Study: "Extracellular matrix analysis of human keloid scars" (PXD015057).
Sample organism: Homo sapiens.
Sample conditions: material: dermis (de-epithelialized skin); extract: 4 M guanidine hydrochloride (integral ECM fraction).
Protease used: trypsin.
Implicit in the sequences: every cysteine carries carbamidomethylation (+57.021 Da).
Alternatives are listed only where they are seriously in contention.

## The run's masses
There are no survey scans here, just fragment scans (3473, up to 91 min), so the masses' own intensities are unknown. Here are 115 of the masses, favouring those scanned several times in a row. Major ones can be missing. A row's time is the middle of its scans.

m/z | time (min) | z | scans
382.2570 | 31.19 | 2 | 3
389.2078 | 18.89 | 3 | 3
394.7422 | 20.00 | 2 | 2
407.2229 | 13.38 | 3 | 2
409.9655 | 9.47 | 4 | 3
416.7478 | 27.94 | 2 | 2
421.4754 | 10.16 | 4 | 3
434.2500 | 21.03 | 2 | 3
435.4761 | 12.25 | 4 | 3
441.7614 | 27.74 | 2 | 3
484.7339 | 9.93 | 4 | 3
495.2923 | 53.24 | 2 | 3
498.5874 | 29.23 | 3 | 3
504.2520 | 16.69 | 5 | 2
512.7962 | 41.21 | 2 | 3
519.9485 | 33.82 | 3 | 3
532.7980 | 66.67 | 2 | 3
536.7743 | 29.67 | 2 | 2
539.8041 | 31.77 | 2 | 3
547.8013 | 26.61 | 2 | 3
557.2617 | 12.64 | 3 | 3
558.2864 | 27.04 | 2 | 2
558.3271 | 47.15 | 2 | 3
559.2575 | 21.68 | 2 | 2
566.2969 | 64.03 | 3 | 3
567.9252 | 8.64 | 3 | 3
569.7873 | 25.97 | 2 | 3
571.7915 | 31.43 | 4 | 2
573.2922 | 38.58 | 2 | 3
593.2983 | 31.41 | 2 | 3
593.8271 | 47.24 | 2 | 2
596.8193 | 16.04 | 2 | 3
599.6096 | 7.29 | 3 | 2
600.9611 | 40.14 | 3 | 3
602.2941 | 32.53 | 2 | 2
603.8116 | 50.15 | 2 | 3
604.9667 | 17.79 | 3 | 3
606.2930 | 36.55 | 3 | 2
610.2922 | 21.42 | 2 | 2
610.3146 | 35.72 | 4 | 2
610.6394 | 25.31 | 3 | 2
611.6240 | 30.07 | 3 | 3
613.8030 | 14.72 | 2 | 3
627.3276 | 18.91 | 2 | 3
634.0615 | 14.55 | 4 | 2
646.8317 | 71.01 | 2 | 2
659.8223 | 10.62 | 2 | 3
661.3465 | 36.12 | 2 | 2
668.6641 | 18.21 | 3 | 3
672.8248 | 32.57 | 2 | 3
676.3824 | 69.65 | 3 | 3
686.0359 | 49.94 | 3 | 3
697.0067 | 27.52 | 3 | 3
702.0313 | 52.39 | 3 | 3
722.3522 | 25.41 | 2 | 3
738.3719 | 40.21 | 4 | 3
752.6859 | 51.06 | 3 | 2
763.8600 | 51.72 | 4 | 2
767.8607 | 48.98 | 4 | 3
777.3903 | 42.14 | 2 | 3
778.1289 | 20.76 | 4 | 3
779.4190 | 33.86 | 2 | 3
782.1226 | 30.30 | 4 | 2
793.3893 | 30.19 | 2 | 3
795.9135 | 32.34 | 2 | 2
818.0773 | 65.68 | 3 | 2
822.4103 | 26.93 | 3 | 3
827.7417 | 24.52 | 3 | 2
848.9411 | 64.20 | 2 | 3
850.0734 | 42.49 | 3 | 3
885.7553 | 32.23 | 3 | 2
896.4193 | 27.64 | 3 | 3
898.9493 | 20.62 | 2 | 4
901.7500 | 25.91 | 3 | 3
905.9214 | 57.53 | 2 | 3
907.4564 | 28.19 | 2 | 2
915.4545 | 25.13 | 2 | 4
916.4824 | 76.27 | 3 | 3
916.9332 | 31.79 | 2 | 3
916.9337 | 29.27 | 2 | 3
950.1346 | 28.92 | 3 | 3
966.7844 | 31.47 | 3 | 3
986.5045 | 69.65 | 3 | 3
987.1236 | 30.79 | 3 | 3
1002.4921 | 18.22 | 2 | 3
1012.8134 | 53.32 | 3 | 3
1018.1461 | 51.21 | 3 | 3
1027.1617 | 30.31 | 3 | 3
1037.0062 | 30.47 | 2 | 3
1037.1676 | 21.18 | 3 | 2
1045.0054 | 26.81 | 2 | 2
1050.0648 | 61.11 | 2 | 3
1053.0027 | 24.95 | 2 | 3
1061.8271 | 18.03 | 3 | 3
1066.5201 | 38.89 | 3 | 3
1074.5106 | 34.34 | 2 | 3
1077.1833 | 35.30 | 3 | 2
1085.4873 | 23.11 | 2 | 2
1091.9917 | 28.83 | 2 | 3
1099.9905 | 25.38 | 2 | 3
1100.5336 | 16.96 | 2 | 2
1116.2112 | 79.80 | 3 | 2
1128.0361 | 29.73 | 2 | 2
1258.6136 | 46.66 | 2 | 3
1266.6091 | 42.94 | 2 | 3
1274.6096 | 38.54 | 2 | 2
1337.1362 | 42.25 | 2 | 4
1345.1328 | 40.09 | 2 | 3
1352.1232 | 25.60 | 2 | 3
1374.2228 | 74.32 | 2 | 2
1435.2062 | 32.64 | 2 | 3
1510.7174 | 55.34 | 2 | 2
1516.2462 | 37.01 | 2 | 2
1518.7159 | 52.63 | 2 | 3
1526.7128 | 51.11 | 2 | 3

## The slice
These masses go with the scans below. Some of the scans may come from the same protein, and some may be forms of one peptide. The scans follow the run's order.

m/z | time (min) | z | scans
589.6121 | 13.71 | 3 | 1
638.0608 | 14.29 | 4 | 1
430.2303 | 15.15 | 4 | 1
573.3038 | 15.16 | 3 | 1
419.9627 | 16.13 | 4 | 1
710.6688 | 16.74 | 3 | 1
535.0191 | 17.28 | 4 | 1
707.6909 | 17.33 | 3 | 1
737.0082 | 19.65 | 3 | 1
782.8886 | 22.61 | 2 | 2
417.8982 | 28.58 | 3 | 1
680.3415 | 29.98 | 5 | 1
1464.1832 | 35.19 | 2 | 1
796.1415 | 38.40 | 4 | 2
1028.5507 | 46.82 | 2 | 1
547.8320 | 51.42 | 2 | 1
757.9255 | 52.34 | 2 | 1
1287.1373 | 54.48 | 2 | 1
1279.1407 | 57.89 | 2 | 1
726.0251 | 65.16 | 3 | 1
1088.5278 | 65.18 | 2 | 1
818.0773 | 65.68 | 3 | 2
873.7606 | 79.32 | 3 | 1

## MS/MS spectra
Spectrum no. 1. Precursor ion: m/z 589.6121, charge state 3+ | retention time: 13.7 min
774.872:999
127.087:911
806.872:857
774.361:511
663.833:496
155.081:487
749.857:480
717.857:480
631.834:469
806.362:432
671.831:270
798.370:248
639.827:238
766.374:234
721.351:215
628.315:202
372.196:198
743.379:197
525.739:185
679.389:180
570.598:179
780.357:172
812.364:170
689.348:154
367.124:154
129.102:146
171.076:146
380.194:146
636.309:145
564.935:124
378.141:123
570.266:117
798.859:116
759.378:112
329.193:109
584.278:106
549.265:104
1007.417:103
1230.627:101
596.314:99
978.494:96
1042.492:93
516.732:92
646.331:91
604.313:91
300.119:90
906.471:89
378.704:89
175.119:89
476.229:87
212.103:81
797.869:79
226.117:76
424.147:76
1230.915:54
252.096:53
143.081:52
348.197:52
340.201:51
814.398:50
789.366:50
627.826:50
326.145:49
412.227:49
Peak assignments: {"175.12": "y1", "329.19": "y3", "476.23": "y4", "646.33": "y6", "743.38": "y7", "372.20": "y7^2+", "1042.49": "y10", "628.32": "y12^2+", "663.83": "y13^2+", "721.35": "y14^2+", "749.86": "y15^2+", "806.87": "y16^2+", "155.08": "b2", "326.15": "b4", "412.23": "y4-64", "679.39": "y7-64", "340.20": "y7-64^2+", "978.49": "y10-64", "596.31": "y12-64^2+", "631.83": "y13-64^2+", "689.35": "y14-64^2+", "717.86": "y15-64^2+", "797.87": "y16-18^2+", "798.37": "y16-17^2+", "252.10": "b3-17", "424.15": "b5-17", "1007.42": "b11-17", "127.09": "a2", "143.08": "int(P[+15.9949]G-28)", "171.08": "int(P[+15.9949]G)", "212.10": "int(PN)", "300.12": "int(P[+15.9949]GE)"}
Best hit: GPNGDAGRP[+15.9949]GEPGLM[+15.9949]GPR
Estimated probability: 55%
Competing matches: GPNGDAGRPGEP[+15.9949]GLM[+15.9949]GPR - 10%

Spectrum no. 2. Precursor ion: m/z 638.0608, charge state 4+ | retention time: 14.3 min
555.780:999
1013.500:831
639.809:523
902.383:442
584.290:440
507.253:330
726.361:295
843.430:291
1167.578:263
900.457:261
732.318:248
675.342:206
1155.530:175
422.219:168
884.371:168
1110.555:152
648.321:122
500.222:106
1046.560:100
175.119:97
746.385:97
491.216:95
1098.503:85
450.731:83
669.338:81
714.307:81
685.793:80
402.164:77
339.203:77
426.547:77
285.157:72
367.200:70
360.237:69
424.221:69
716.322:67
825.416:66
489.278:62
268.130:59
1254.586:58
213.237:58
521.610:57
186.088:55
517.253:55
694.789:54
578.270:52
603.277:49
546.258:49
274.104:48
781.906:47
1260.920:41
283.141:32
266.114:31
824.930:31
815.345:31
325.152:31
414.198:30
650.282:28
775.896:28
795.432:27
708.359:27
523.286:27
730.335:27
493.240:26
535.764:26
Peak assignments: none made
Best hit: unknown

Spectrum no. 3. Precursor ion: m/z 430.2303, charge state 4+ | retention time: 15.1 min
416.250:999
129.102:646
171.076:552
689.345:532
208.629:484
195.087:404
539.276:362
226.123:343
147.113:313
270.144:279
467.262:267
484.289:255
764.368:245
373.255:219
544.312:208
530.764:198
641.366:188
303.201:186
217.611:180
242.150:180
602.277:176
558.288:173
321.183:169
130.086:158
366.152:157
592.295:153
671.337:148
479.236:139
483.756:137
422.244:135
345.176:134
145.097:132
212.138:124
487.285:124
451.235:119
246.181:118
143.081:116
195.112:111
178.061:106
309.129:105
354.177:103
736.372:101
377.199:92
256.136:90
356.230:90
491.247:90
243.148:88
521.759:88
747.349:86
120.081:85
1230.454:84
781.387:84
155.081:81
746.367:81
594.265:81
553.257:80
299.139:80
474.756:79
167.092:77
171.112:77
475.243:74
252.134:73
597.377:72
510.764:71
Peak assignments: {"147.11": "y1", "246.18": "y2", "303.20": "y3", "416.25": "y4", "208.63": "y4^2+", "487.29": "y5", "544.31": "y6", "641.37": "y7", "321.18": "y7^2+", "195.09": "b2", "309.13": "b3", "366.15": "b4", "479.24": "b5", "594.27": "b6", "764.37": "b8", "475.24": "b10^2+", "539.28": "b11^2+", "129.10": "y1-18", "130.09": "y1-17", "746.37": "b8-18", "747.35": "b8-17", "530.76": "b11-17^2+", "167.09": "a2", "736.37": "a8", "143.08": "int(P[+15.9949]G-28)", "155.08": "int(PG)", "171.08": "int(P[+15.9949]G)", "171.11": "int(GL)", "270.14": "int(P[+15.9949]GV)", "354.18": "int(QPGA)", "356.23": "int(GLKG)"}
Best hit: GHNGLDGLKGQPGAP[+15.9949]GVK
Estimated probability: 90%
Competing matches: none

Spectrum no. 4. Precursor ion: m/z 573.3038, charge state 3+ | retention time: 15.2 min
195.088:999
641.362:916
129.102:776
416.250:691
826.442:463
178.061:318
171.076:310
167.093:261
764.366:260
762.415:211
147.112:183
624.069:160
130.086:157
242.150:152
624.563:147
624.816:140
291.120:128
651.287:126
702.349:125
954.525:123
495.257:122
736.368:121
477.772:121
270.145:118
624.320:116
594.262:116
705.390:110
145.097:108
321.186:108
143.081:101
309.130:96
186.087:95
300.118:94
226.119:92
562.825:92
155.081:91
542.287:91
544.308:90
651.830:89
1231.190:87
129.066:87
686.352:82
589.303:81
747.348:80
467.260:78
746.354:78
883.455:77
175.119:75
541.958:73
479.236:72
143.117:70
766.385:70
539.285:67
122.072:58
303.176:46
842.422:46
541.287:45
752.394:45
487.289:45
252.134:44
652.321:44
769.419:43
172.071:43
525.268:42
The same neutral mass as scan 3, at another charge and at about the same time. The peaks in common include that scan's b6, b8, y1, y4, y5, y6, y7 and y7^2+.
Peak assignments: {"147.11": "y1", "416.25": "y4", "487.29": "y5", "544.31": "y6", "641.36": "y7", "321.19": "y7^2+", "769.42": "y8", "826.44": "y9", "477.77": "y10^2+", "562.83": "y12^2+", "705.39": "y15^2+", "762.42": "y16^2+", "195.09": "b2", "309.13": "b3", "479.24": "b5", "594.26": "b6", "651.29": "b7", "764.37": "b8", "651.83": "b14^2+", "129.10": "y1-18", "130.09": "y1-17", "752.39": "y8-17", "291.12": "b3-18", "746.35": "b8-18", "747.35": "b8-17", "167.09": "a2", "736.37": "a8", "129.07": "int(GA)", "143.08": "int(P[+15.9949]G-28)", "155.08": "int(PG)", "171.08": "int(P[+15.9949]G)", "172.07": "int(NG)", "186.09": "int(GQ)", "226.12": "int(QP)", "270.15": "int(P[+15.9949]GV)", "495.26": "int(PGAP[+15.9949]GV)"}
Best hit: GHNGLDGLKGQPGAP[+15.9949]GVK
Estimated probability: 70%
Competing matches: none

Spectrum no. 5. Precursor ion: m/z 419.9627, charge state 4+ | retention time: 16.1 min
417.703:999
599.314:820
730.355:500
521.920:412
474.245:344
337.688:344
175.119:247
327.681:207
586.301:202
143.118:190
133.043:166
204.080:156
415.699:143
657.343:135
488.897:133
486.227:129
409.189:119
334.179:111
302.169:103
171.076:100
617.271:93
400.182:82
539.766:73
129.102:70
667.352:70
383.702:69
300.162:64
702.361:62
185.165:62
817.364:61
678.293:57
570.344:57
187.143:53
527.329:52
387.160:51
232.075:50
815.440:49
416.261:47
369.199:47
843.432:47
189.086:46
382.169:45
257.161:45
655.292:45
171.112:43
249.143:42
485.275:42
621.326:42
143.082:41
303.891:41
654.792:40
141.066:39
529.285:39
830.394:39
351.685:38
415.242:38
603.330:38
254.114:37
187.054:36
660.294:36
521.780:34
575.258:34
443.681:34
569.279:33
Peak assignments: {"175.12": "y1", "603.33": "y5", "302.17": "y5^2+", "337.69": "y6^2+", "417.70": "y7^2+", "474.25": "y8^2+", "539.77": "y9^2+", "654.79": "y11^2+", "488.90": "y12^3+", "521.92": "y13^3+", "599.31": "b5", "300.16": "b5^2+", "730.36": "b6", "843.43": "b7", "415.24": "y3-17", "529.29": "y4-17", "586.30": "y5-17", "657.34": "y6-17", "817.36": "y7-17", "409.19": "y7-17^2+", "185.17": "a2", "702.36": "a6", "815.44": "a7", "204.08": "int(CA-28)", "232.08": "int(CA)", "387.16": "int(RDD)", "486.23": "int(VRDD)", "133.04": "imm(C(cam))", "655.29": "y11^2+ M+1"}
Best hit: IVRDDMLCAGNTRR
Estimated probability: 99%
Competing matches: none

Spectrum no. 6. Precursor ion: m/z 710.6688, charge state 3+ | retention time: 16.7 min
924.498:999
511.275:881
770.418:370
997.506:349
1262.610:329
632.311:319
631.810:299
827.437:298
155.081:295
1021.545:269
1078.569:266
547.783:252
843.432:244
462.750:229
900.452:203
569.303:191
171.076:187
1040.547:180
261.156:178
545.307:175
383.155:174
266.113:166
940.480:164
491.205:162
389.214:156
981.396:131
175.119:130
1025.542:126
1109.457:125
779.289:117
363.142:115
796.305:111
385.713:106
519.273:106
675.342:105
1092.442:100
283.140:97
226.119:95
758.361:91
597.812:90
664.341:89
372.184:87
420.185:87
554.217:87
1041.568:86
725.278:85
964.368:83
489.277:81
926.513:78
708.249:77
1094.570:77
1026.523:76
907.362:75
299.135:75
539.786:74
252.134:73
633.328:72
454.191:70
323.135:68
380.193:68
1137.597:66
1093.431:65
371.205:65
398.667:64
Peak assignments: {"261.16": "y3", "389.21": "y4", "545.31": "y6", "770.42": "y8", "385.71": "y8^2+", "827.44": "y9", "924.50": "y10", "462.75": "y10^2+", "1021.55": "y11", "511.28": "y11^2+", "1078.57": "y12", "539.79": "y12^2+", "299.14": "b4", "1109.46": "b13", "371.21": "y4-18", "372.18": "y4-17", "779.29": "b9-17", "907.36": "b11-17", "1092.44": "b13-17", "155.08": "int(GP)", "171.08": "int(P[+15.9949]G)", "226.12": "int(PQ)", "252.13": "int(GPP)", "283.14": "int(QGP)", "380.19": "int(QGPP)", "383.16": "int(P[+15.9949]GPD)"}
Best hit: GAP[+15.9949]GPDGNNGAQGPPGPQGVQGGK
Estimated probability: 25%
Competing matches: GAPGP[+15.9949]DGNNGAQGPPGPQGVQGGK - 10%

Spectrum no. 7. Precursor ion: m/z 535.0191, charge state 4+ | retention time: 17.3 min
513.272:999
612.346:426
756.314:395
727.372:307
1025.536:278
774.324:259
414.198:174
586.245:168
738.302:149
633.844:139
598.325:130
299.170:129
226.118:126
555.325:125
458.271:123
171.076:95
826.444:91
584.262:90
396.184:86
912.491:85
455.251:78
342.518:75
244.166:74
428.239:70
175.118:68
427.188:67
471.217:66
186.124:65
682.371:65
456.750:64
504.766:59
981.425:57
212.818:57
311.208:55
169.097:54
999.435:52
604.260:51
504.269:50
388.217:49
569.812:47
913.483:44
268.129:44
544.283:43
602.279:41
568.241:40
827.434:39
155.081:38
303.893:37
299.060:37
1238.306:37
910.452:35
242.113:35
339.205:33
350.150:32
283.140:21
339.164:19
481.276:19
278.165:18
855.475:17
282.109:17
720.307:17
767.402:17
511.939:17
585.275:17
Peak assignments: none made
Best hit: none found

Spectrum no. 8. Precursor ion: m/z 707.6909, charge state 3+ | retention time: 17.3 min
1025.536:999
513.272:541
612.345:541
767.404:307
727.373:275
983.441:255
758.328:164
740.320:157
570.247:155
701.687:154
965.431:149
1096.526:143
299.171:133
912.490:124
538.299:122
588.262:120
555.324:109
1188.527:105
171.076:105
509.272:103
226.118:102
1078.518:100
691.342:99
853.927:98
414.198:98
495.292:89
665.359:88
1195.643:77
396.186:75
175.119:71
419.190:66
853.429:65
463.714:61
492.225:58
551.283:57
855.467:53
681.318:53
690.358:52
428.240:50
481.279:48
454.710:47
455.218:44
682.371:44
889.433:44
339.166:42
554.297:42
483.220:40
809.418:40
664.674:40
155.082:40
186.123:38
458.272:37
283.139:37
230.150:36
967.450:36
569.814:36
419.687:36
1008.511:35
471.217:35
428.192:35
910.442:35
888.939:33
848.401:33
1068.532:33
Peak assignments: {"175.12": "y1", "458.27": "y4", "555.32": "y5", "612.35": "y6", "727.37": "y7", "855.47": "y8", "428.24": "y8^2+", "912.49": "y9", "1025.54": "y10", "513.27": "y10^2+", "569.81": "y11^2+", "1195.64": "y12", "682.37": "y14^2+", "767.40": "y16^2+", "853.43": "y18^2+", "664.67": "y21^3+", "588.26": "b6", "758.33": "b8", "428.19": "b9^2+", "463.71": "b10^2+", "983.44": "b11", "492.23": "b11^2+", "1096.53": "b12", "538.30": "y5-17", "1008.51": "y10-17", "570.25": "b6-18", "740.32": "b8-18", "419.19": "b9-18^2+", "419.69": "b9-17^2+", "454.71": "b10-18^2+", "965.43": "b11-18", "483.22": "b11-18^2+", "1078.52": "b12-18", "1068.53": "a12", "701.69": "precursor-18^3+", "155.08": "int(GP)", "171.08": "int(P[+15.9949]G)", "186.12": "int(KG)", "226.12": "int(GPA)", "230.15": "int(TK)", "283.14": "int(GPAG)", "299.17": "int(P[+15.9949]GK)", "339.17": "int(P[+15.9949]GPA)", "396.19": "int(P[+15.9949]GPAG)", "414.20": "int(KGDP[+15.9949])", "471.22": "int(P[+15.9949]GKDG)", "509.27": "int(P[+15.9949]GPAGL)", "853.93": "y18^2+ M+1"}
Best hit: EGTKGDP[+15.9949]GPAGLP[+15.9949]GKDGPP[+15.9949]GLR
Estimated probability: 75%
Competing matches: none

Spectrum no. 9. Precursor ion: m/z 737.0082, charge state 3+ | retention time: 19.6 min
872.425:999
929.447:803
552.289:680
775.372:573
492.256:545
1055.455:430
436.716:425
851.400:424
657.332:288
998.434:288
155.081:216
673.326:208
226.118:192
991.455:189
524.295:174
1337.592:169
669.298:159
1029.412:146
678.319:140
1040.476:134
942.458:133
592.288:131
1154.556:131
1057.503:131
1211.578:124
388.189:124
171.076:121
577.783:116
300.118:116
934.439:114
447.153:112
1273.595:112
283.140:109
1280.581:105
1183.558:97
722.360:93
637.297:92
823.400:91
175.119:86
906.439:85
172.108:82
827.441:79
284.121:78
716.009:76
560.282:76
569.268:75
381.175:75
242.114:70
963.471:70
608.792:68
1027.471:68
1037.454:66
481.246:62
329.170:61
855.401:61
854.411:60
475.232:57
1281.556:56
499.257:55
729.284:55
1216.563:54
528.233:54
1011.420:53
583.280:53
Peak assignments: {"175.12": "y1", "492.26": "y4", "678.32": "y6", "775.37": "y7", "388.19": "y7^2+", "872.43": "y8", "436.72": "y8^2+", "929.45": "y9", "1057.50": "y10", "1154.56": "y11", "577.78": "y11^2+", "1211.58": "y12", "481.25": "b5", "552.29": "b6", "722.36": "b8", "851.40": "b9", "998.43": "b10", "1055.46": "b11", "528.23": "b11^2+", "1337.59": "b14", "669.30": "b14^2+", "475.23": "y4-17", "854.41": "y8-18", "855.40": "y8-17", "1040.48": "y10-17", "569.27": "y11-17^2+", "934.44": "b10-64", "991.46": "b11-64", "1037.45": "b11-18", "1216.56": "b13-64", "1273.60": "b14-64", "524.30": "a6", "823.40": "a9", "155.08": "int(GP)", "171.08": "int(P[+15.9949]G)", "226.12": "int(PQ)", "242.11": "int(P[+15.9949]GA)", "283.14": "int(GPQ)", "284.12": "int(PGE)", "300.12": "int(P[+15.9949]GE)", "381.18": "int(PPGE)", "447.15": "int(P[+15.9949]GEM[+15.9949])"}
Best hit: RGPP[+15.9949]GAP[+15.9949]GEM[+15.9949]GPQGPPGEP[+15.9949]GFR
Estimated probability: 70%
Competing matches: none

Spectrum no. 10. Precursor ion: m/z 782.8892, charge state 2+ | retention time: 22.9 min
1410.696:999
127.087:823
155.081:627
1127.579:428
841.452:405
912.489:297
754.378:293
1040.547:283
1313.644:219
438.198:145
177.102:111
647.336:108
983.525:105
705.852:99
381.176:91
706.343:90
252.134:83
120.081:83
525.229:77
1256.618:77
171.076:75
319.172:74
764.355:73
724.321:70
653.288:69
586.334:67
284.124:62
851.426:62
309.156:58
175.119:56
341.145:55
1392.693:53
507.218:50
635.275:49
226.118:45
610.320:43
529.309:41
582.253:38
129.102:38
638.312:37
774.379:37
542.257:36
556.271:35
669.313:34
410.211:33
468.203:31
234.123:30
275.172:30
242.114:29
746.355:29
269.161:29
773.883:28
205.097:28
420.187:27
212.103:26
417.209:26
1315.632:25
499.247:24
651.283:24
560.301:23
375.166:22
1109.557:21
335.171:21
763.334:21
Peak assignments: {"175.12": "y1", "319.17": "y3", "529.31": "y5", "586.33": "y6", "841.45": "y9", "912.49": "y10", "983.53": "y11", "1040.55": "y12", "1127.58": "y13", "1256.62": "y14", "1313.64": "y15", "1410.70": "y16", "705.85": "y16^2+", "754.38": "y17^2+", "155.08": "b2", "252.13": "b3", "309.16": "b4", "438.20": "b5", "525.23": "b6", "582.25": "b7", "653.29": "b8", "724.32": "b9", "1392.69": "y16-18", "234.12": "b3-18", "420.19": "b5-18", "507.22": "b6-18", "635.28": "b8-18", "763.33": "b10-18", "127.09": "a2", "773.88": "precursor-18^2+", "774.38": "precursor-17^2+", "226.12": "int(AGP)", "284.12": "int(PGE)", "381.18": "int(PPGE)"}
Best hit: GPPGESGAAGPTGPIGSR
Estimated probability: 99%
Competing matches: none

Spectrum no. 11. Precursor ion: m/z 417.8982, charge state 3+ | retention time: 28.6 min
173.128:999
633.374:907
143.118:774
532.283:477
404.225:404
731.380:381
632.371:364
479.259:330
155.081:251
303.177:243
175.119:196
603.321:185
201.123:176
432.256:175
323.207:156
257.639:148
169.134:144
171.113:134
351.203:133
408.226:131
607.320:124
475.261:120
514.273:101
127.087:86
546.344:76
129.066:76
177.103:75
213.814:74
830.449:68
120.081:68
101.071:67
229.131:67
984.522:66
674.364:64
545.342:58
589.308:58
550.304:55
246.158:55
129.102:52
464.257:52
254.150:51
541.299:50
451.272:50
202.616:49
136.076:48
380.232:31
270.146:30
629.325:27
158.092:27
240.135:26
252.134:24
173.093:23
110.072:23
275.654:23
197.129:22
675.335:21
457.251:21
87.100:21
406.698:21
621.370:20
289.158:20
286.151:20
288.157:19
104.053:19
Peak assignments: {"175.12": "y1", "246.16": "y2", "303.18": "y3", "404.23": "y4", "202.62": "y4^2+", "475.26": "y5", "532.28": "y6", "603.32": "y7", "674.36": "y8", "731.38": "y9", "830.45": "y10", "464.26": "y11^2+", "984.52": "y12", "171.11": "b2", "158.09": "y1-17", "229.13": "y2-17", "286.15": "y3-17", "457.25": "y5-18", "514.27": "y6-18", "257.64": "y6-18^2+", "143.12": "a2", "101.07": "int(GA-28)", "127.09": "int(PG-28)", "129.07": "int(GA)", "155.08": "int(PG)", "169.13": "int(PV-28)", "173.09": "int(AT)", "197.13": "int(PV)", "252.13": "int(PGP)", "254.15": "int(GPV)", "351.20": "int(PGPV)", "408.23": "int(PGPVG)", "479.26": "int(PGPVGA)"}
Best hit: GIPGPVGAAGATGAR
Estimated probability: 99%
Competing matches: none
Further peaks fit a co-eluting peptide: SISISVAR, 2+, precursor 416.75. Ions: b2 201.12, b3 288.16, y4 432.26, y5 545.34, y6 632.37

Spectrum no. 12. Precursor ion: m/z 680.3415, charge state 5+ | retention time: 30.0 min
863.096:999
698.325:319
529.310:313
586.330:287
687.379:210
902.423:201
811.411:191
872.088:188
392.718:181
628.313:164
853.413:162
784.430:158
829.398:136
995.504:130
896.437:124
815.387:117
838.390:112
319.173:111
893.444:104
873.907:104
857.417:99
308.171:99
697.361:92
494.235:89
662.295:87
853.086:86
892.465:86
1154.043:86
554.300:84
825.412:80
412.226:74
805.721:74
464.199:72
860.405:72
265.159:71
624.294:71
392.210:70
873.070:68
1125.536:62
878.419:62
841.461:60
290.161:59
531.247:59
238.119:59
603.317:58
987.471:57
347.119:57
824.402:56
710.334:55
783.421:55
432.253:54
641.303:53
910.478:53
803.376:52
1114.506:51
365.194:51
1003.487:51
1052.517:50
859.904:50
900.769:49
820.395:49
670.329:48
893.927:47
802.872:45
Peak assignments: {"319.17": "y3", "432.25": "y4", "529.31": "y5", "265.16": "y5^2+", "586.33": "y6", "687.38": "y7", "784.43": "y8", "392.72": "y8^2+", "841.46": "y9", "825.41": "y27^3+", "863.10": "y28^3+", "308.17": "b3", "365.19": "b4", "494.24": "b5", "641.30": "b6", "698.33": "b7", "811.41": "b8", "805.72": "b25^3+", "829.40": "b26^3+", "853.09": "b27^3+", "872.09": "b28^3+", "412.23": "y9-18^2+", "290.16": "b3-18", "670.33": "a7"}
Best hit: GLHGEFGLP[+15.9949]GP[+15.9949]AGPRGERGPP[+15.9949]GESGAAGPTGPIGSR
Estimated probability: 10%
Competing matches: GLHGEFGLP[+15.9949]GPAGP[+15.9949]RGERGPP[+15.9949]GESGAAGPTGPIGSR - 10%; GLHGEFGLP[+15.9949]GPAGPRGERGP[+15.9949]P[+15.9949]GESGAAGPTGPIGSR - 10%

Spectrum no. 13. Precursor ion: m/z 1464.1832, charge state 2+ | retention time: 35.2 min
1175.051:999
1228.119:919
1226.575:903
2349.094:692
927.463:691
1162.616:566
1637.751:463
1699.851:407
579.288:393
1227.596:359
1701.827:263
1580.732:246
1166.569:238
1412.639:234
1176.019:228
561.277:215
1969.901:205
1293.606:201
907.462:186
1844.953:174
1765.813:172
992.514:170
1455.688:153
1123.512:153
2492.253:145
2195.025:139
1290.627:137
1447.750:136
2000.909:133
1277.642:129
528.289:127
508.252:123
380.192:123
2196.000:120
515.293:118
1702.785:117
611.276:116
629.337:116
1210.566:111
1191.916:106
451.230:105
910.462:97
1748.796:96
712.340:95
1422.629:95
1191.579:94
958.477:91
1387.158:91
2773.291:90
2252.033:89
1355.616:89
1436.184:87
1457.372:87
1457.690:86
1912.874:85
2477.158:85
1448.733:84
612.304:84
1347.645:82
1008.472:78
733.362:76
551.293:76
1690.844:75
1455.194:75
Peak assignments: {"528.29": "y6", "629.34": "y7", "927.46": "y10", "1226.58": "y13", "1355.62": "y14", "1412.64": "y15", "1580.73": "y17", "1637.75": "y18", "1765.81": "y19", "1912.87": "y20", "1969.90": "y21", "2195.03": "y23", "2252.03": "y24", "2349.09": "y25", "1175.05": "y25^2+", "1210.57": "y26^2+", "2477.16": "y27", "2773.29": "y31", "1387.16": "y31^2+", "380.19": "b5", "451.23": "b6", "508.25": "b7", "579.29": "b8", "733.36": "b10", "958.48": "b12", "1290.63": "b15", "1347.65": "b16", "2000.91": "b23", "612.30": "y7-17", "1748.80": "y19-17", "561.28": "b8-18", "551.29": "a8", "1455.19": "precursor-18^2+", "1455.69": "precursor-17^2+"}
Best hit: GPPGAAGAPGPQGFQGPAGEP[+15.9949]GEP[+15.9949]GQTGPAGAR
Estimated probability: 70%
Competing matches: none

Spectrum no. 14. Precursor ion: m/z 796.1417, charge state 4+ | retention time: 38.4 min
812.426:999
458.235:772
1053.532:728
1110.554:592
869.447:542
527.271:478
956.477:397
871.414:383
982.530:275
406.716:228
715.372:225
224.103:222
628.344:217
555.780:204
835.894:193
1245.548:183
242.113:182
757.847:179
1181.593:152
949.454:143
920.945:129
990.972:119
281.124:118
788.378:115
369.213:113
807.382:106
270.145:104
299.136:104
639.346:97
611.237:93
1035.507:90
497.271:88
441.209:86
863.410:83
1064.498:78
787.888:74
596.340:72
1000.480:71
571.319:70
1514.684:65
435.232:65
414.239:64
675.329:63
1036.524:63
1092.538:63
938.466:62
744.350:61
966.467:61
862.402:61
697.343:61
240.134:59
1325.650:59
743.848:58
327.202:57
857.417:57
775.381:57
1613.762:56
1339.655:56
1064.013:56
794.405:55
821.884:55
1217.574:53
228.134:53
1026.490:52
Peak assignments: {"458.24": "y4", "571.32": "y5", "628.34": "y6", "715.37": "y7", "812.43": "y8", "406.72": "y8^2+", "869.45": "y9", "435.23": "y9^2+", "956.48": "y10", "1053.53": "y11", "527.27": "y11^2+", "1110.55": "y12", "555.78": "y12^2+", "1181.59": "y13", "1339.66": "y15", "242.11": "b3", "299.14": "b4", "441.21": "y4-17", "938.47": "y10-18", "1092.54": "y12-18", "775.38": "y18-17^2+", "224.10": "b3-18", "281.12": "b4-18", "1245.55": "b14-18", "863.41": "b20-18^2+", "228.13": "int(VGA)", "327.20": "int(VVGA)"}
Best hit: GPSGPP[+15.9949]GPDGNKGEPGVVGAVGTAGPSGPSGLPGER
Estimated probability: 25%
Competing matches: none

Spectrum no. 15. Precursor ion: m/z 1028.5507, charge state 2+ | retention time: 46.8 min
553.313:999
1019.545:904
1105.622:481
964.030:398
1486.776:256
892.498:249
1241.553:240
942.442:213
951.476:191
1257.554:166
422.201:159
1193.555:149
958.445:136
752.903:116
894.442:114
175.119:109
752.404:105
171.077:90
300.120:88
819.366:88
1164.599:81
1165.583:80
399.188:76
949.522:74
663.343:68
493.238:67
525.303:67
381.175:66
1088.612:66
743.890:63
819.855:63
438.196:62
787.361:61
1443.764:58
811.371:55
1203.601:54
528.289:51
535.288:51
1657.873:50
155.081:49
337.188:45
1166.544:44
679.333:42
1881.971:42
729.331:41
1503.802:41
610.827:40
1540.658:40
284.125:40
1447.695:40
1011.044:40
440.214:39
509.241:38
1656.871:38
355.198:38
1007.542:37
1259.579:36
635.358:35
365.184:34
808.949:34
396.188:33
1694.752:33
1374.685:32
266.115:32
Peak assignments: none made
Best hit: unassigned

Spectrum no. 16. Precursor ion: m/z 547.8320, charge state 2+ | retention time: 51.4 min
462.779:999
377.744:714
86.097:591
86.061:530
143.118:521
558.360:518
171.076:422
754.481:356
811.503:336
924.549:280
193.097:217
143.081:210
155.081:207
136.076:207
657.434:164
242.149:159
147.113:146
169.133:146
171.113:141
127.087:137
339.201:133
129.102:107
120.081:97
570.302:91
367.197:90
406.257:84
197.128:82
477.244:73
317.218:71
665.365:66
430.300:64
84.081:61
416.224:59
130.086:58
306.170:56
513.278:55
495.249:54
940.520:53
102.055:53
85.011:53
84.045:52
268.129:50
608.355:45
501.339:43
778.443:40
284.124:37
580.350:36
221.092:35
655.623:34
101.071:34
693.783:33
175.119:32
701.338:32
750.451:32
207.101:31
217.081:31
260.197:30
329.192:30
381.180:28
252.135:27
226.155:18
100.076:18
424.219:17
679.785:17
Peak assignments: {"147.11": "y1", "260.20": "y2", "317.22": "y3", "430.30": "y4", "501.34": "y5", "558.36": "y6", "657.43": "y7", "754.48": "y8", "377.74": "y8^2+", "811.50": "y9", "406.26": "y9^2+", "924.55": "y10", "462.78": "y10^2+", "171.11": "b2", "665.37": "b8", "778.44": "b9", "129.10": "y1-18", "130.09": "y1-17", "143.12": "a2", "750.45": "a9", "127.09": "int(GP-28)", "143.08": "int(P[+15.9949]G-28)", "155.08": "int(GP)", "169.13": "int(PV-28)", "171.08": "int(P[+15.9949]G)", "197.13": "int(PV)", "242.15": "int(GAL)", "268.13": "int(P[+15.9949]GP)", "367.20": "int(P[+15.9949]GPV)", "424.22": "int(P[+15.9949]GPVG)", "84.08": "imm(K-17)", "86.10": "imm(L/I)"}
Best hit: GLP[+15.9949]GPVGALGLK
Estimated probability: 90%
Competing matches: none

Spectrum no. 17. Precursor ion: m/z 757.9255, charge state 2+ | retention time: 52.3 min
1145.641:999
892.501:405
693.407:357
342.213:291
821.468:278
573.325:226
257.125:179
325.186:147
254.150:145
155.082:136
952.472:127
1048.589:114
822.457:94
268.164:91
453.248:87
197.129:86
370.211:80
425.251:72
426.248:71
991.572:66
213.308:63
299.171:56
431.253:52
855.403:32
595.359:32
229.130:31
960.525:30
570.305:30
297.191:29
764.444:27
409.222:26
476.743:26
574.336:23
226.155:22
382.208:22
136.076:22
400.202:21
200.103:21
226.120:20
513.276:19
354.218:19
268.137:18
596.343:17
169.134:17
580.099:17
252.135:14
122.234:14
Peak assignments: {"426.25": "y4", "596.34": "y6", "693.41": "y7", "764.44": "y8", "821.47": "y9", "892.50": "y10", "991.57": "y11", "1048.59": "y12", "1145.64": "y13", "573.33": "y13^2+", "200.10": "b3", "257.13": "b4", "370.21": "b5", "822.46": "b11", "409.22": "y4-17", "229.13": "a4", "342.21": "a5", "155.08": "int(PG)", "226.12": "int(GAP)", "252.14": "int(PGP)", "254.15": "int(PGV)", "268.16": "int(GLP)", "299.17": "int(VAGA)", "325.19": "int(GLPG)", "382.21": "int(PGVAG)", "453.25": "int(PGVAGA)"}
Best hit: GAAGLPGVAGAPGLPGPR
Estimated probability: 99%
Competing matches: none

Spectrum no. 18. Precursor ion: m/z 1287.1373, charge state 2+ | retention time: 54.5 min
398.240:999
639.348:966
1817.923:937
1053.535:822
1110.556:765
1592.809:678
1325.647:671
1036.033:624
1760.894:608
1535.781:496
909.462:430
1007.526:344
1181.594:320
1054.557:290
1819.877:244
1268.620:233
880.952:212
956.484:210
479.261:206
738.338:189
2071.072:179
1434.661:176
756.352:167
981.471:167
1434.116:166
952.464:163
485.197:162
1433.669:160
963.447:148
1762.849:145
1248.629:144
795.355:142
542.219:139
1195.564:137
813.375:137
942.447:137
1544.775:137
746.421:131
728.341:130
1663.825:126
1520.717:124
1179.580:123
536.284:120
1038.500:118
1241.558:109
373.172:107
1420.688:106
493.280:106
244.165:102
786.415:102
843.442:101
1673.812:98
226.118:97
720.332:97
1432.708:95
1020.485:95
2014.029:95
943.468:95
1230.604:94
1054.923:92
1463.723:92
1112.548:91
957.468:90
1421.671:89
Peak assignments: {"244.17": "y2", "398.24": "y4", "639.35": "y7", "786.42": "y8", "843.44": "y9", "956.48": "y10", "1053.54": "y11", "1110.56": "y12", "1181.59": "y13", "1268.62": "y14", "1325.65": "y15", "1535.78": "y17", "1592.81": "y18", "1663.83": "y19", "1760.89": "y20", "880.95": "y20^2+", "1817.92": "y21", "909.46": "y21^2+", "2014.03": "y23", "1007.53": "y23^2+", "2071.07": "y24", "1036.03": "y24^2+", "756.35": "b9", "813.38": "b10", "981.47": "b12", "1038.50": "b13", "1248.63": "b15", "1463.72": "b18", "1520.72": "b19", "485.20": "b6-18", "542.22": "b7-18", "738.34": "b9-18", "795.36": "b10-18", "963.45": "b12-18", "1020.49": "b13-18", "1230.60": "b15-18", "226.12": "int(GPA)", "479.26": "int(PVGPAG)", "493.28": "int(PAGPIG)"}
Best hit: GSDGSVGPVGPAGPIGSAGPP[+15.9949]GFP[+15.9949]GAPGPK
Estimated probability: 75%
Competing matches: none

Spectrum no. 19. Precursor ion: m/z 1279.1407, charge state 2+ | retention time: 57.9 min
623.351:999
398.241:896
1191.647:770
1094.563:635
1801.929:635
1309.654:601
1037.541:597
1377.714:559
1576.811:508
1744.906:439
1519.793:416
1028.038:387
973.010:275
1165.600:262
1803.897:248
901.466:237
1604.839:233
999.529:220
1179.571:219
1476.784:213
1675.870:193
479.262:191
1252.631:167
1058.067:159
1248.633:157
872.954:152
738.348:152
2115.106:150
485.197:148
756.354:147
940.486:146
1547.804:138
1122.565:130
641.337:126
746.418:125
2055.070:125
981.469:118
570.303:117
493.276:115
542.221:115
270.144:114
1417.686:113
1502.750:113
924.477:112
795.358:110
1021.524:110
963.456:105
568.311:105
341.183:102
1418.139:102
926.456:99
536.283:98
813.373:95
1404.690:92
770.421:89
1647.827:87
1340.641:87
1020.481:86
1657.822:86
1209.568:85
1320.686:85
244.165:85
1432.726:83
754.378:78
Peak assignments: {"244.17": "y2", "398.24": "y4", "623.35": "y7", "770.42": "y8", "940.49": "y10", "1037.54": "y11", "1094.56": "y12", "1165.60": "y13", "1252.63": "y14", "1309.65": "y15", "1519.79": "y17", "1576.81": "y18", "1744.91": "y20", "872.95": "y20^2+", "1801.93": "y21", "901.47": "y21^2+", "999.53": "y23^2+", "2055.07": "y24", "1028.04": "y24^2+", "756.35": "b9", "813.37": "b10", "981.47": "b12", "1248.63": "b15", "485.20": "b6-18", "542.22": "b7-18", "738.35": "b9-18", "795.36": "b10-18", "963.46": "b12-18", "1020.48": "b13-18", "341.18": "int(SVGP)", "479.26": "int(PVGPAG)", "493.28": "int(PAGPIG)"}
Best hit: GSDGSVGPVGPAGPIGSAGPP[+15.9949]GFPGAPGPK
Estimated probability: 75%
Competing matches: none

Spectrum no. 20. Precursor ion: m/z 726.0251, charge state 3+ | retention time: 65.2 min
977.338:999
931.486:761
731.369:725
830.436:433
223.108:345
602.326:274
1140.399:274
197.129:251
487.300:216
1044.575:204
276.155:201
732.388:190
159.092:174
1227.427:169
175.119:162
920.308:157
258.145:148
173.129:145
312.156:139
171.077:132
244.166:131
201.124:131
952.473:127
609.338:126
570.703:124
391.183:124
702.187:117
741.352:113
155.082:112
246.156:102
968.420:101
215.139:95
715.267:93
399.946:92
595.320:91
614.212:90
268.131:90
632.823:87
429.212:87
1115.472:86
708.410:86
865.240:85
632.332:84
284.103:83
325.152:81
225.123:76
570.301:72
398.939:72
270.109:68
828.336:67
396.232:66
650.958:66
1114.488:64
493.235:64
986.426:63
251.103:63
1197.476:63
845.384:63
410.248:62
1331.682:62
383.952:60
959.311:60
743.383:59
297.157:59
Peak assignments: {"175.12": "y1", "246.16": "y2", "487.30": "y4", "602.33": "y5", "731.37": "y6", "830.44": "y7", "931.49": "y8", "1044.58": "y9", "1331.68": "y12", "845.38": "b7", "284.10": "b2-17", "715.27": "b6-17", "986.43": "b9-17", "1114.49": "b10-18", "1115.47": "b10-17", "159.09": "imm(W)"}
Best hit: WNTDNTLGTEITVEDQLAR
Estimated probability: 99%
Competing matches: none

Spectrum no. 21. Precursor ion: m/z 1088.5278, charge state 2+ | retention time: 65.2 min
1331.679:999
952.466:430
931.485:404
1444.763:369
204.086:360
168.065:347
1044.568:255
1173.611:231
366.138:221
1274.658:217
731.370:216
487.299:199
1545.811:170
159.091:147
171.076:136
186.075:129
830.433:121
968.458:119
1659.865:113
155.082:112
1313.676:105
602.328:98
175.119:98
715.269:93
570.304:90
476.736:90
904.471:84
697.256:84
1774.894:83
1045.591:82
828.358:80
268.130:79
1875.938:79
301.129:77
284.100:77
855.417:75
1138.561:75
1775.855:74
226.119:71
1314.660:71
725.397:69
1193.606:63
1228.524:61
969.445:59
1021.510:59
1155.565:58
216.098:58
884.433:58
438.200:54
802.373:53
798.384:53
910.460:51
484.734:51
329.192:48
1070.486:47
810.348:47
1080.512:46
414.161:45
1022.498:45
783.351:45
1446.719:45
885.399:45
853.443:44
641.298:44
Same neutral mass as scan 20, at another charge and at about the same time. The peaks in common include that scan's y1, y4, y5, y6, y7, y8, y9 and y12.
Peak assignments: {"175.12": "y1", "487.30": "y4", "602.33": "y5", "731.37": "y6", "830.43": "y7", "931.49": "y8", "1044.57": "y9", "1173.61": "y10", "1274.66": "y11", "1331.68": "y12", "1444.76": "y13", "1545.81": "y14", "1659.87": "y15", "1774.89": "y16", "1875.94": "y17", "301.13": "b2", "1313.68": "y12-18", "1314.66": "y12-17", "284.10": "b2-17", "715.27": "b6-17", "828.36": "b7-17", "216.10": "int(NT)", "159.09": "imm(W)"}
Best hit: WNTDNTLGTEITVEDQLAR
Estimated probability: 99%
Competing matches: none

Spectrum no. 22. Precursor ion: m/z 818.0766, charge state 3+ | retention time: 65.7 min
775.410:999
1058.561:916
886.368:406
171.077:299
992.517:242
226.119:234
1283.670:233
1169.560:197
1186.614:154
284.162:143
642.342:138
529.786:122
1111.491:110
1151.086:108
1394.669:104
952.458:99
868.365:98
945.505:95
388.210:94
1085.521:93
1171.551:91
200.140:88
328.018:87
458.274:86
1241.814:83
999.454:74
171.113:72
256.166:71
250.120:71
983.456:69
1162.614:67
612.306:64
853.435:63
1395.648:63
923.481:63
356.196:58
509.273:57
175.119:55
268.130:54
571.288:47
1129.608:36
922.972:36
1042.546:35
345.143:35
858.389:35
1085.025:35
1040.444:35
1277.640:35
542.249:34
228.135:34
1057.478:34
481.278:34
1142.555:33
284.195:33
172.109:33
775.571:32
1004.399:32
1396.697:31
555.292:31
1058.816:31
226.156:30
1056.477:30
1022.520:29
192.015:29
Peak assignments: {"175.12": "y1", "458.27": "y4", "775.41": "y7", "388.21": "y7^2+", "945.51": "y9", "1058.56": "y10", "529.79": "y10^2+", "1129.61": "y11", "1186.61": "y12", "1283.67": "y13", "642.34": "y13^2+", "1085.03": "y22^2+", "171.11": "b2", "284.20": "b3", "1169.56": "b12", "1394.67": "b15", "171.08": "int(P[+15.9949]G)", "226.12": "int(PGA)", "284.16": "int(GLP[+15.9949])", "356.20": "int(P[+15.9949]GGK)", "509.27": "int(PGAP[+15.9949]GL)"}
Best hit: IGLP[+15.9949]GGKGDDGWPGAP[+15.9949]GLP[+15.9949]GFP[+15.9949]GLR
Estimated probability: 35%
Competing matches: none

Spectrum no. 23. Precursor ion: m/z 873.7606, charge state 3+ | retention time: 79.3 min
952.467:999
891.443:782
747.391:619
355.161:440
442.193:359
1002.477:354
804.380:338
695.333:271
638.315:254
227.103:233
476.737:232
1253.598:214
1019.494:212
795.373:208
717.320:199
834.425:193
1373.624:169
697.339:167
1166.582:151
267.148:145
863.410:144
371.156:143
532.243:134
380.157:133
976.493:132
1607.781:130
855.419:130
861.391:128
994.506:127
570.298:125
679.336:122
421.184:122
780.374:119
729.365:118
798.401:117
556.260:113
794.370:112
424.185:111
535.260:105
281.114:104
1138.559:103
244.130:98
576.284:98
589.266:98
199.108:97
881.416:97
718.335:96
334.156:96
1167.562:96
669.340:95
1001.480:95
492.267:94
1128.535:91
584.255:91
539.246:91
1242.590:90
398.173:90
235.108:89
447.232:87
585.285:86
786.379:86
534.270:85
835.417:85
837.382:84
Peak assignments: none made
Best hit: none found

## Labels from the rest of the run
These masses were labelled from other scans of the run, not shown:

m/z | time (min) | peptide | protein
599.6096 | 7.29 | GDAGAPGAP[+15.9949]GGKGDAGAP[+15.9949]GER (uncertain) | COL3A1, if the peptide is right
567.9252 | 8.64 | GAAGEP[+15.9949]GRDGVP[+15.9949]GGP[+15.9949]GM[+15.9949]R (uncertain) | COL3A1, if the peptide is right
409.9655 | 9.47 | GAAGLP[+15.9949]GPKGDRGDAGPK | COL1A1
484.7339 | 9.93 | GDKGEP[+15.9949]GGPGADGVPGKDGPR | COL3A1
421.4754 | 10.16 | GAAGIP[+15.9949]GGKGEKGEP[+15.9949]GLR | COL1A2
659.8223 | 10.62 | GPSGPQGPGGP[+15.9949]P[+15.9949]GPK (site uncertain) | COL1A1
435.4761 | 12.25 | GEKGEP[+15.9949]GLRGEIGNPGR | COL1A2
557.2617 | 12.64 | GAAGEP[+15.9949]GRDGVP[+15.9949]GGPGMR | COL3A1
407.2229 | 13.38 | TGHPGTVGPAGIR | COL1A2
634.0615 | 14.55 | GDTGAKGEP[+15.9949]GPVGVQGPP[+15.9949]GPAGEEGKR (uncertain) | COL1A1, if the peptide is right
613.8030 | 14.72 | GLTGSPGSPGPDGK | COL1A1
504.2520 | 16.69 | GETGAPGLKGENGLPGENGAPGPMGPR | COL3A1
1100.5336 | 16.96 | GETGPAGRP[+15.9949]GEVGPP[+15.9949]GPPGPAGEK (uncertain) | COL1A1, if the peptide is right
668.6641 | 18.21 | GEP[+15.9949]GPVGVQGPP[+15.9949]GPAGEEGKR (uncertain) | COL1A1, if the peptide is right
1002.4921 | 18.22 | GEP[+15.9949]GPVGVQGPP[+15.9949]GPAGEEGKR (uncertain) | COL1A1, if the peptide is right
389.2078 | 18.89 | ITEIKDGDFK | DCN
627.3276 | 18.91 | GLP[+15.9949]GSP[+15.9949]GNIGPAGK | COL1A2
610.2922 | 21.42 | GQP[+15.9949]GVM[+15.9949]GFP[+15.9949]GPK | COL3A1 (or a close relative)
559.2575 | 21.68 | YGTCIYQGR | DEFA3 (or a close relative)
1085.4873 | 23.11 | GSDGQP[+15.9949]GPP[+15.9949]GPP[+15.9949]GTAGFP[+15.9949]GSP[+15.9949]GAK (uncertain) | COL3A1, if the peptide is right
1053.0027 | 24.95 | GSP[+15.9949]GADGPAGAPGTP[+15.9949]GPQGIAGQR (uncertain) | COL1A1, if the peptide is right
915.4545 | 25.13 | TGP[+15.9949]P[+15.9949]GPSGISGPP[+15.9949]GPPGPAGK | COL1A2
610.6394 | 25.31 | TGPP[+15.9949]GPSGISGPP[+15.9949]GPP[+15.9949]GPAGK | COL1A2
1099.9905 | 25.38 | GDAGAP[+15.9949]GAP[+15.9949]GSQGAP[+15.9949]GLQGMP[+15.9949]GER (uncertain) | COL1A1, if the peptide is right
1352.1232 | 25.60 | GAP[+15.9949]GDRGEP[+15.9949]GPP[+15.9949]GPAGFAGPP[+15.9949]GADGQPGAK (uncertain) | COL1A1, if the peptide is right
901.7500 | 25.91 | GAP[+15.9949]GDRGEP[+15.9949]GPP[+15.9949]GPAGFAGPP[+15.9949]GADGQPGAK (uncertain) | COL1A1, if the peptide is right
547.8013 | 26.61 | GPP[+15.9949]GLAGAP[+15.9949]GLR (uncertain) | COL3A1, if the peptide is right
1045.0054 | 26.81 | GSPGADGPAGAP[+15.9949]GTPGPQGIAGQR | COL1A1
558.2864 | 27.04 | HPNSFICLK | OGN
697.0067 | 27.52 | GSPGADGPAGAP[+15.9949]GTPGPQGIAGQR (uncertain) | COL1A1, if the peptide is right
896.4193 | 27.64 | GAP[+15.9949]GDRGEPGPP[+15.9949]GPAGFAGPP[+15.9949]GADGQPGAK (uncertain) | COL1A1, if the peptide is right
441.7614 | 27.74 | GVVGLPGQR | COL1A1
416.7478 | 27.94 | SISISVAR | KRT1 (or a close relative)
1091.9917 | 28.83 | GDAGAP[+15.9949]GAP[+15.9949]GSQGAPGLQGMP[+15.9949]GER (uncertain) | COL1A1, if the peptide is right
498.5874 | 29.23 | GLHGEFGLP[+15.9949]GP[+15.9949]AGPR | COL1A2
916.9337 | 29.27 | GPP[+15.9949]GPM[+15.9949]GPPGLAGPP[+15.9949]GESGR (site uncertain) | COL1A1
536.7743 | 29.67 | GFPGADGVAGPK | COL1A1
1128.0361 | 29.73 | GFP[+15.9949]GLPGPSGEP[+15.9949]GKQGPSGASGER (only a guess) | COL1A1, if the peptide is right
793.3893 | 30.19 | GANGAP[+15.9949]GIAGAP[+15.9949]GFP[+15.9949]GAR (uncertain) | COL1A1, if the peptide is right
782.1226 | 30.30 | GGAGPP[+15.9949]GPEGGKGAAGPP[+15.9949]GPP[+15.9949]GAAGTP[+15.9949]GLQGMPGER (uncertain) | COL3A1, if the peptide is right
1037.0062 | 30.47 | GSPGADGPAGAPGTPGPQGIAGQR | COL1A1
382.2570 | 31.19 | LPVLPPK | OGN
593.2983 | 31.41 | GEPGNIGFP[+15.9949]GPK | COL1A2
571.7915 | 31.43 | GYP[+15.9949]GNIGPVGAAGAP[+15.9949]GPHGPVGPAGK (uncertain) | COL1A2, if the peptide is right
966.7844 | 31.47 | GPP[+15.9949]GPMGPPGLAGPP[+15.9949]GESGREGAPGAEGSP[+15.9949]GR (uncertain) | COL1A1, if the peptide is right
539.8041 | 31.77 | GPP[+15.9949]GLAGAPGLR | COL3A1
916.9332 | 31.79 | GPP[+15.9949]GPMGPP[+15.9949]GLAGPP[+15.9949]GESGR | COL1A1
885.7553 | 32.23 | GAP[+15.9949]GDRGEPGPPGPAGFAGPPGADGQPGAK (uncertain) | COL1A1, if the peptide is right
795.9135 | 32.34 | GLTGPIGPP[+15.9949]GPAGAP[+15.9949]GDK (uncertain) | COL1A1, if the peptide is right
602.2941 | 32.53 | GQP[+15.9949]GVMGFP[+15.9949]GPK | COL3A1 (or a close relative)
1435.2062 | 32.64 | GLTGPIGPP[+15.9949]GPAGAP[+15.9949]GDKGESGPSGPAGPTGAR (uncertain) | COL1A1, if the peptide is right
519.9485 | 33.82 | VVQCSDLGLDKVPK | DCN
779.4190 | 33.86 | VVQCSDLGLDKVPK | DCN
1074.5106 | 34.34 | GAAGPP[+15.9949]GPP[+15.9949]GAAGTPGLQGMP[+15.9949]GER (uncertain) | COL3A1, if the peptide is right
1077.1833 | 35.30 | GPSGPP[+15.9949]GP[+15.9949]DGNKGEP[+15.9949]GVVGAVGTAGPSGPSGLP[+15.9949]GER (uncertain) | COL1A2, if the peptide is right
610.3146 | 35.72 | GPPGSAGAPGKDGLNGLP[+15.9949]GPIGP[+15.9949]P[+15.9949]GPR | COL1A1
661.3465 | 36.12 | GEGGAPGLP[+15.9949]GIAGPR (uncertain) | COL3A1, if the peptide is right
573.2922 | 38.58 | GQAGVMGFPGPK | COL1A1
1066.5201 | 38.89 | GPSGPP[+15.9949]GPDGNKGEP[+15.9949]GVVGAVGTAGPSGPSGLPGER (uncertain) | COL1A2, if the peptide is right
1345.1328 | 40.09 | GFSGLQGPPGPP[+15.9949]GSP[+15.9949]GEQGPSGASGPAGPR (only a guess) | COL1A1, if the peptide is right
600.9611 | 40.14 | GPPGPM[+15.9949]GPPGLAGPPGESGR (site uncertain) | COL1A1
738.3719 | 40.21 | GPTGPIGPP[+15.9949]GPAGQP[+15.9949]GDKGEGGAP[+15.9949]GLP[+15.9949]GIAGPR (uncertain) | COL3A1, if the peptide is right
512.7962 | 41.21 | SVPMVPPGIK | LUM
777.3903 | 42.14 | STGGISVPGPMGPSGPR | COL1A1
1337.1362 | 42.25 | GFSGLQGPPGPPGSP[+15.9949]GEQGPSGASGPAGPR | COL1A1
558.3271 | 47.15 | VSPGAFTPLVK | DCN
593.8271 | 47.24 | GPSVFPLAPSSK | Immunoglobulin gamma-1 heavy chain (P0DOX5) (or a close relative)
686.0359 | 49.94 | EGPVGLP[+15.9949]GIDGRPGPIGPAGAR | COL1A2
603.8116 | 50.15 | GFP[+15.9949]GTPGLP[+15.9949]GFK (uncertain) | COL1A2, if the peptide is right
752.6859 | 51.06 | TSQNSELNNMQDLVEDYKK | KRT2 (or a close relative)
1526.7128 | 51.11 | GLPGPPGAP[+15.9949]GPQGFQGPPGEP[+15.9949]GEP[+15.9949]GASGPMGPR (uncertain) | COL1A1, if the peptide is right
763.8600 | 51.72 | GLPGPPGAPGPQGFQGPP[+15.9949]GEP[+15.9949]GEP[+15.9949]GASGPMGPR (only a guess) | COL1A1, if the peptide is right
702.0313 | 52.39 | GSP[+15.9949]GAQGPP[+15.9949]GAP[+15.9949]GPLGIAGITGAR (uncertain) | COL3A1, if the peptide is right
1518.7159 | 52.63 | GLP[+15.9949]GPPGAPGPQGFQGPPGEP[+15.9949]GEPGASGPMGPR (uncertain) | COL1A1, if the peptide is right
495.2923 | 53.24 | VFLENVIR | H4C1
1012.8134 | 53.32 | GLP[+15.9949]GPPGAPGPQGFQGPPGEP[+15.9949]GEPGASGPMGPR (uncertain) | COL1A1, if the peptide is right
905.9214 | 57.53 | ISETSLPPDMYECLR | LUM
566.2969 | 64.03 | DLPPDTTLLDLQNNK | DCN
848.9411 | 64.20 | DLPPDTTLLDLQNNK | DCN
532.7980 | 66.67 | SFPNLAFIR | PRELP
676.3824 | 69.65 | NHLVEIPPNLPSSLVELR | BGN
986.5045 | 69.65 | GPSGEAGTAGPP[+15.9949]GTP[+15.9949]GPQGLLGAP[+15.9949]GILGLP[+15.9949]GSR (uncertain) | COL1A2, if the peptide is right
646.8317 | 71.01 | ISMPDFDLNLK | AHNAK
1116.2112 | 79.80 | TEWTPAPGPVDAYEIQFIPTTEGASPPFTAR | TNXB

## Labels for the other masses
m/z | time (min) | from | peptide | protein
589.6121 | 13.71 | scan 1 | GPNGDAGRP[+15.9949]GEPGLM[+15.9949]GPR (uncertain) | COL1A2, if the peptide is right
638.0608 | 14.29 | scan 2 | unassigned | -
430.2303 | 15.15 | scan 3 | GHNGLDGLKGQPGAP[+15.9949]GVK | COL1A2
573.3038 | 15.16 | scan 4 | GHNGLDGLKGQPGAP[+15.9949]GVK (uncertain) | COL1A2, if the peptide is right
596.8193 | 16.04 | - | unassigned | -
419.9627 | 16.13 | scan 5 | IVRDDMLCAGNTRR | TPSB2 (or a close relative)
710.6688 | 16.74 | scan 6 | GAP[+15.9949]GPDGNNGAQGPPGPQGVQGGK (only a guess) | COL1A2, if the peptide is right
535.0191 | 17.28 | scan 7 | unassigned | -
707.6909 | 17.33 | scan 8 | EGTKGDP[+15.9949]GPAGLP[+15.9949]GKDGPP[+15.9949]GLR (uncertain) | COL5A1, if the peptide is right
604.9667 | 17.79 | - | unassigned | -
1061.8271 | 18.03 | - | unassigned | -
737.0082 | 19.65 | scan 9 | RGPP[+15.9949]GAP[+15.9949]GEM[+15.9949]GPQGPPGEP[+15.9949]GFR (uncertain) | COL4A2, if the peptide is right
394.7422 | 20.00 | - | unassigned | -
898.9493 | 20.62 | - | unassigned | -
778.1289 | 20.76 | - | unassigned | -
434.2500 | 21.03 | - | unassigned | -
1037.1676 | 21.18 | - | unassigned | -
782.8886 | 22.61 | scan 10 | GPPGESGAAGPTGPIGSR | COL1A2
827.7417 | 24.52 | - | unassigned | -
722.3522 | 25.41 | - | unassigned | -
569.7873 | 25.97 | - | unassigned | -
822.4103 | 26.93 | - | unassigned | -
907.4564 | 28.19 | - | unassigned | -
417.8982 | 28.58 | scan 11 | GIPGPVGAAGATGAR | COL1A2
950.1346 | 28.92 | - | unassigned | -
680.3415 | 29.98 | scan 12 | GLHGEFGLP[+15.9949]GP[+15.9949]AGPRGERGPP[+15.9949]GESGAAGPTGPIGSR (only a guess) | COL1A2, if the peptide is right
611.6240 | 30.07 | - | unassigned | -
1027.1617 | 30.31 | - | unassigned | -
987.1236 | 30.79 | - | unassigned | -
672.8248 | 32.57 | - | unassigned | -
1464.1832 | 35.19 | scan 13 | GPPGAAGAPGPQGFQGPAGEP[+15.9949]GEP[+15.9949]GQTGPAGAR (uncertain) | COL1A2, if the peptide is right
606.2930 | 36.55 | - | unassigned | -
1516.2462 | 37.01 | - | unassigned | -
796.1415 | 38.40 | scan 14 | GPSGPP[+15.9949]GPDGNKGEPGVVGAVGTAGPSGPSGLPGER (only a guess) | COL1A2, if the peptide is right
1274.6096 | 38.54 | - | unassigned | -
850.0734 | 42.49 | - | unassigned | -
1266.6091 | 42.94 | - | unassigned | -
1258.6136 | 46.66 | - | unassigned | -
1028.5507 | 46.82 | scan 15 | unassigned | -
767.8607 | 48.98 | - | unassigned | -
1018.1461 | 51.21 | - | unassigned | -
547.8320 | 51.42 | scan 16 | GLP[+15.9949]GPVGALGLK | COL5A1
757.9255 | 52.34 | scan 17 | GAAGLPGVAGAPGLPGPR | COL1A2
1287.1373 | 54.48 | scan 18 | GSDGSVGPVGPAGPIGSAGPP[+15.9949]GFP[+15.9949]GAPGPK (uncertain) | COL1A2, if the peptide is right
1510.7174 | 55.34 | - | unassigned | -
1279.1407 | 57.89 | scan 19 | GSDGSVGPVGPAGPIGSAGPP[+15.9949]GFPGAPGPK (uncertain) | COL1A2, if the peptide is right
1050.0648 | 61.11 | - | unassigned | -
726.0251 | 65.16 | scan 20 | WNTDNTLGTEITVEDQLAR | VDAC1
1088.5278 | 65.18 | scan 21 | WNTDNTLGTEITVEDQLAR | VDAC1
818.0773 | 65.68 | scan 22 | IGLP[+15.9949]GGKGDDGWPGAP[+15.9949]GLP[+15.9949]GFP[+15.9949]GLR (only a guess) | COL4A2, if the peptide is right
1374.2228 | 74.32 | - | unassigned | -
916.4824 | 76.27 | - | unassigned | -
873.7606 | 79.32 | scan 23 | unassigned | -

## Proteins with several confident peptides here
- Scans 3, 10, 11 and 17: 4 peptides of Collagen alpha-2(I) chain (COL1A2, P08123). These scans cover residues 181-198, 310-342 and 592-609 of its 1366 residues. Scans 1, 4, 6, 12, 13, 14, 18 and 19 may belong here too.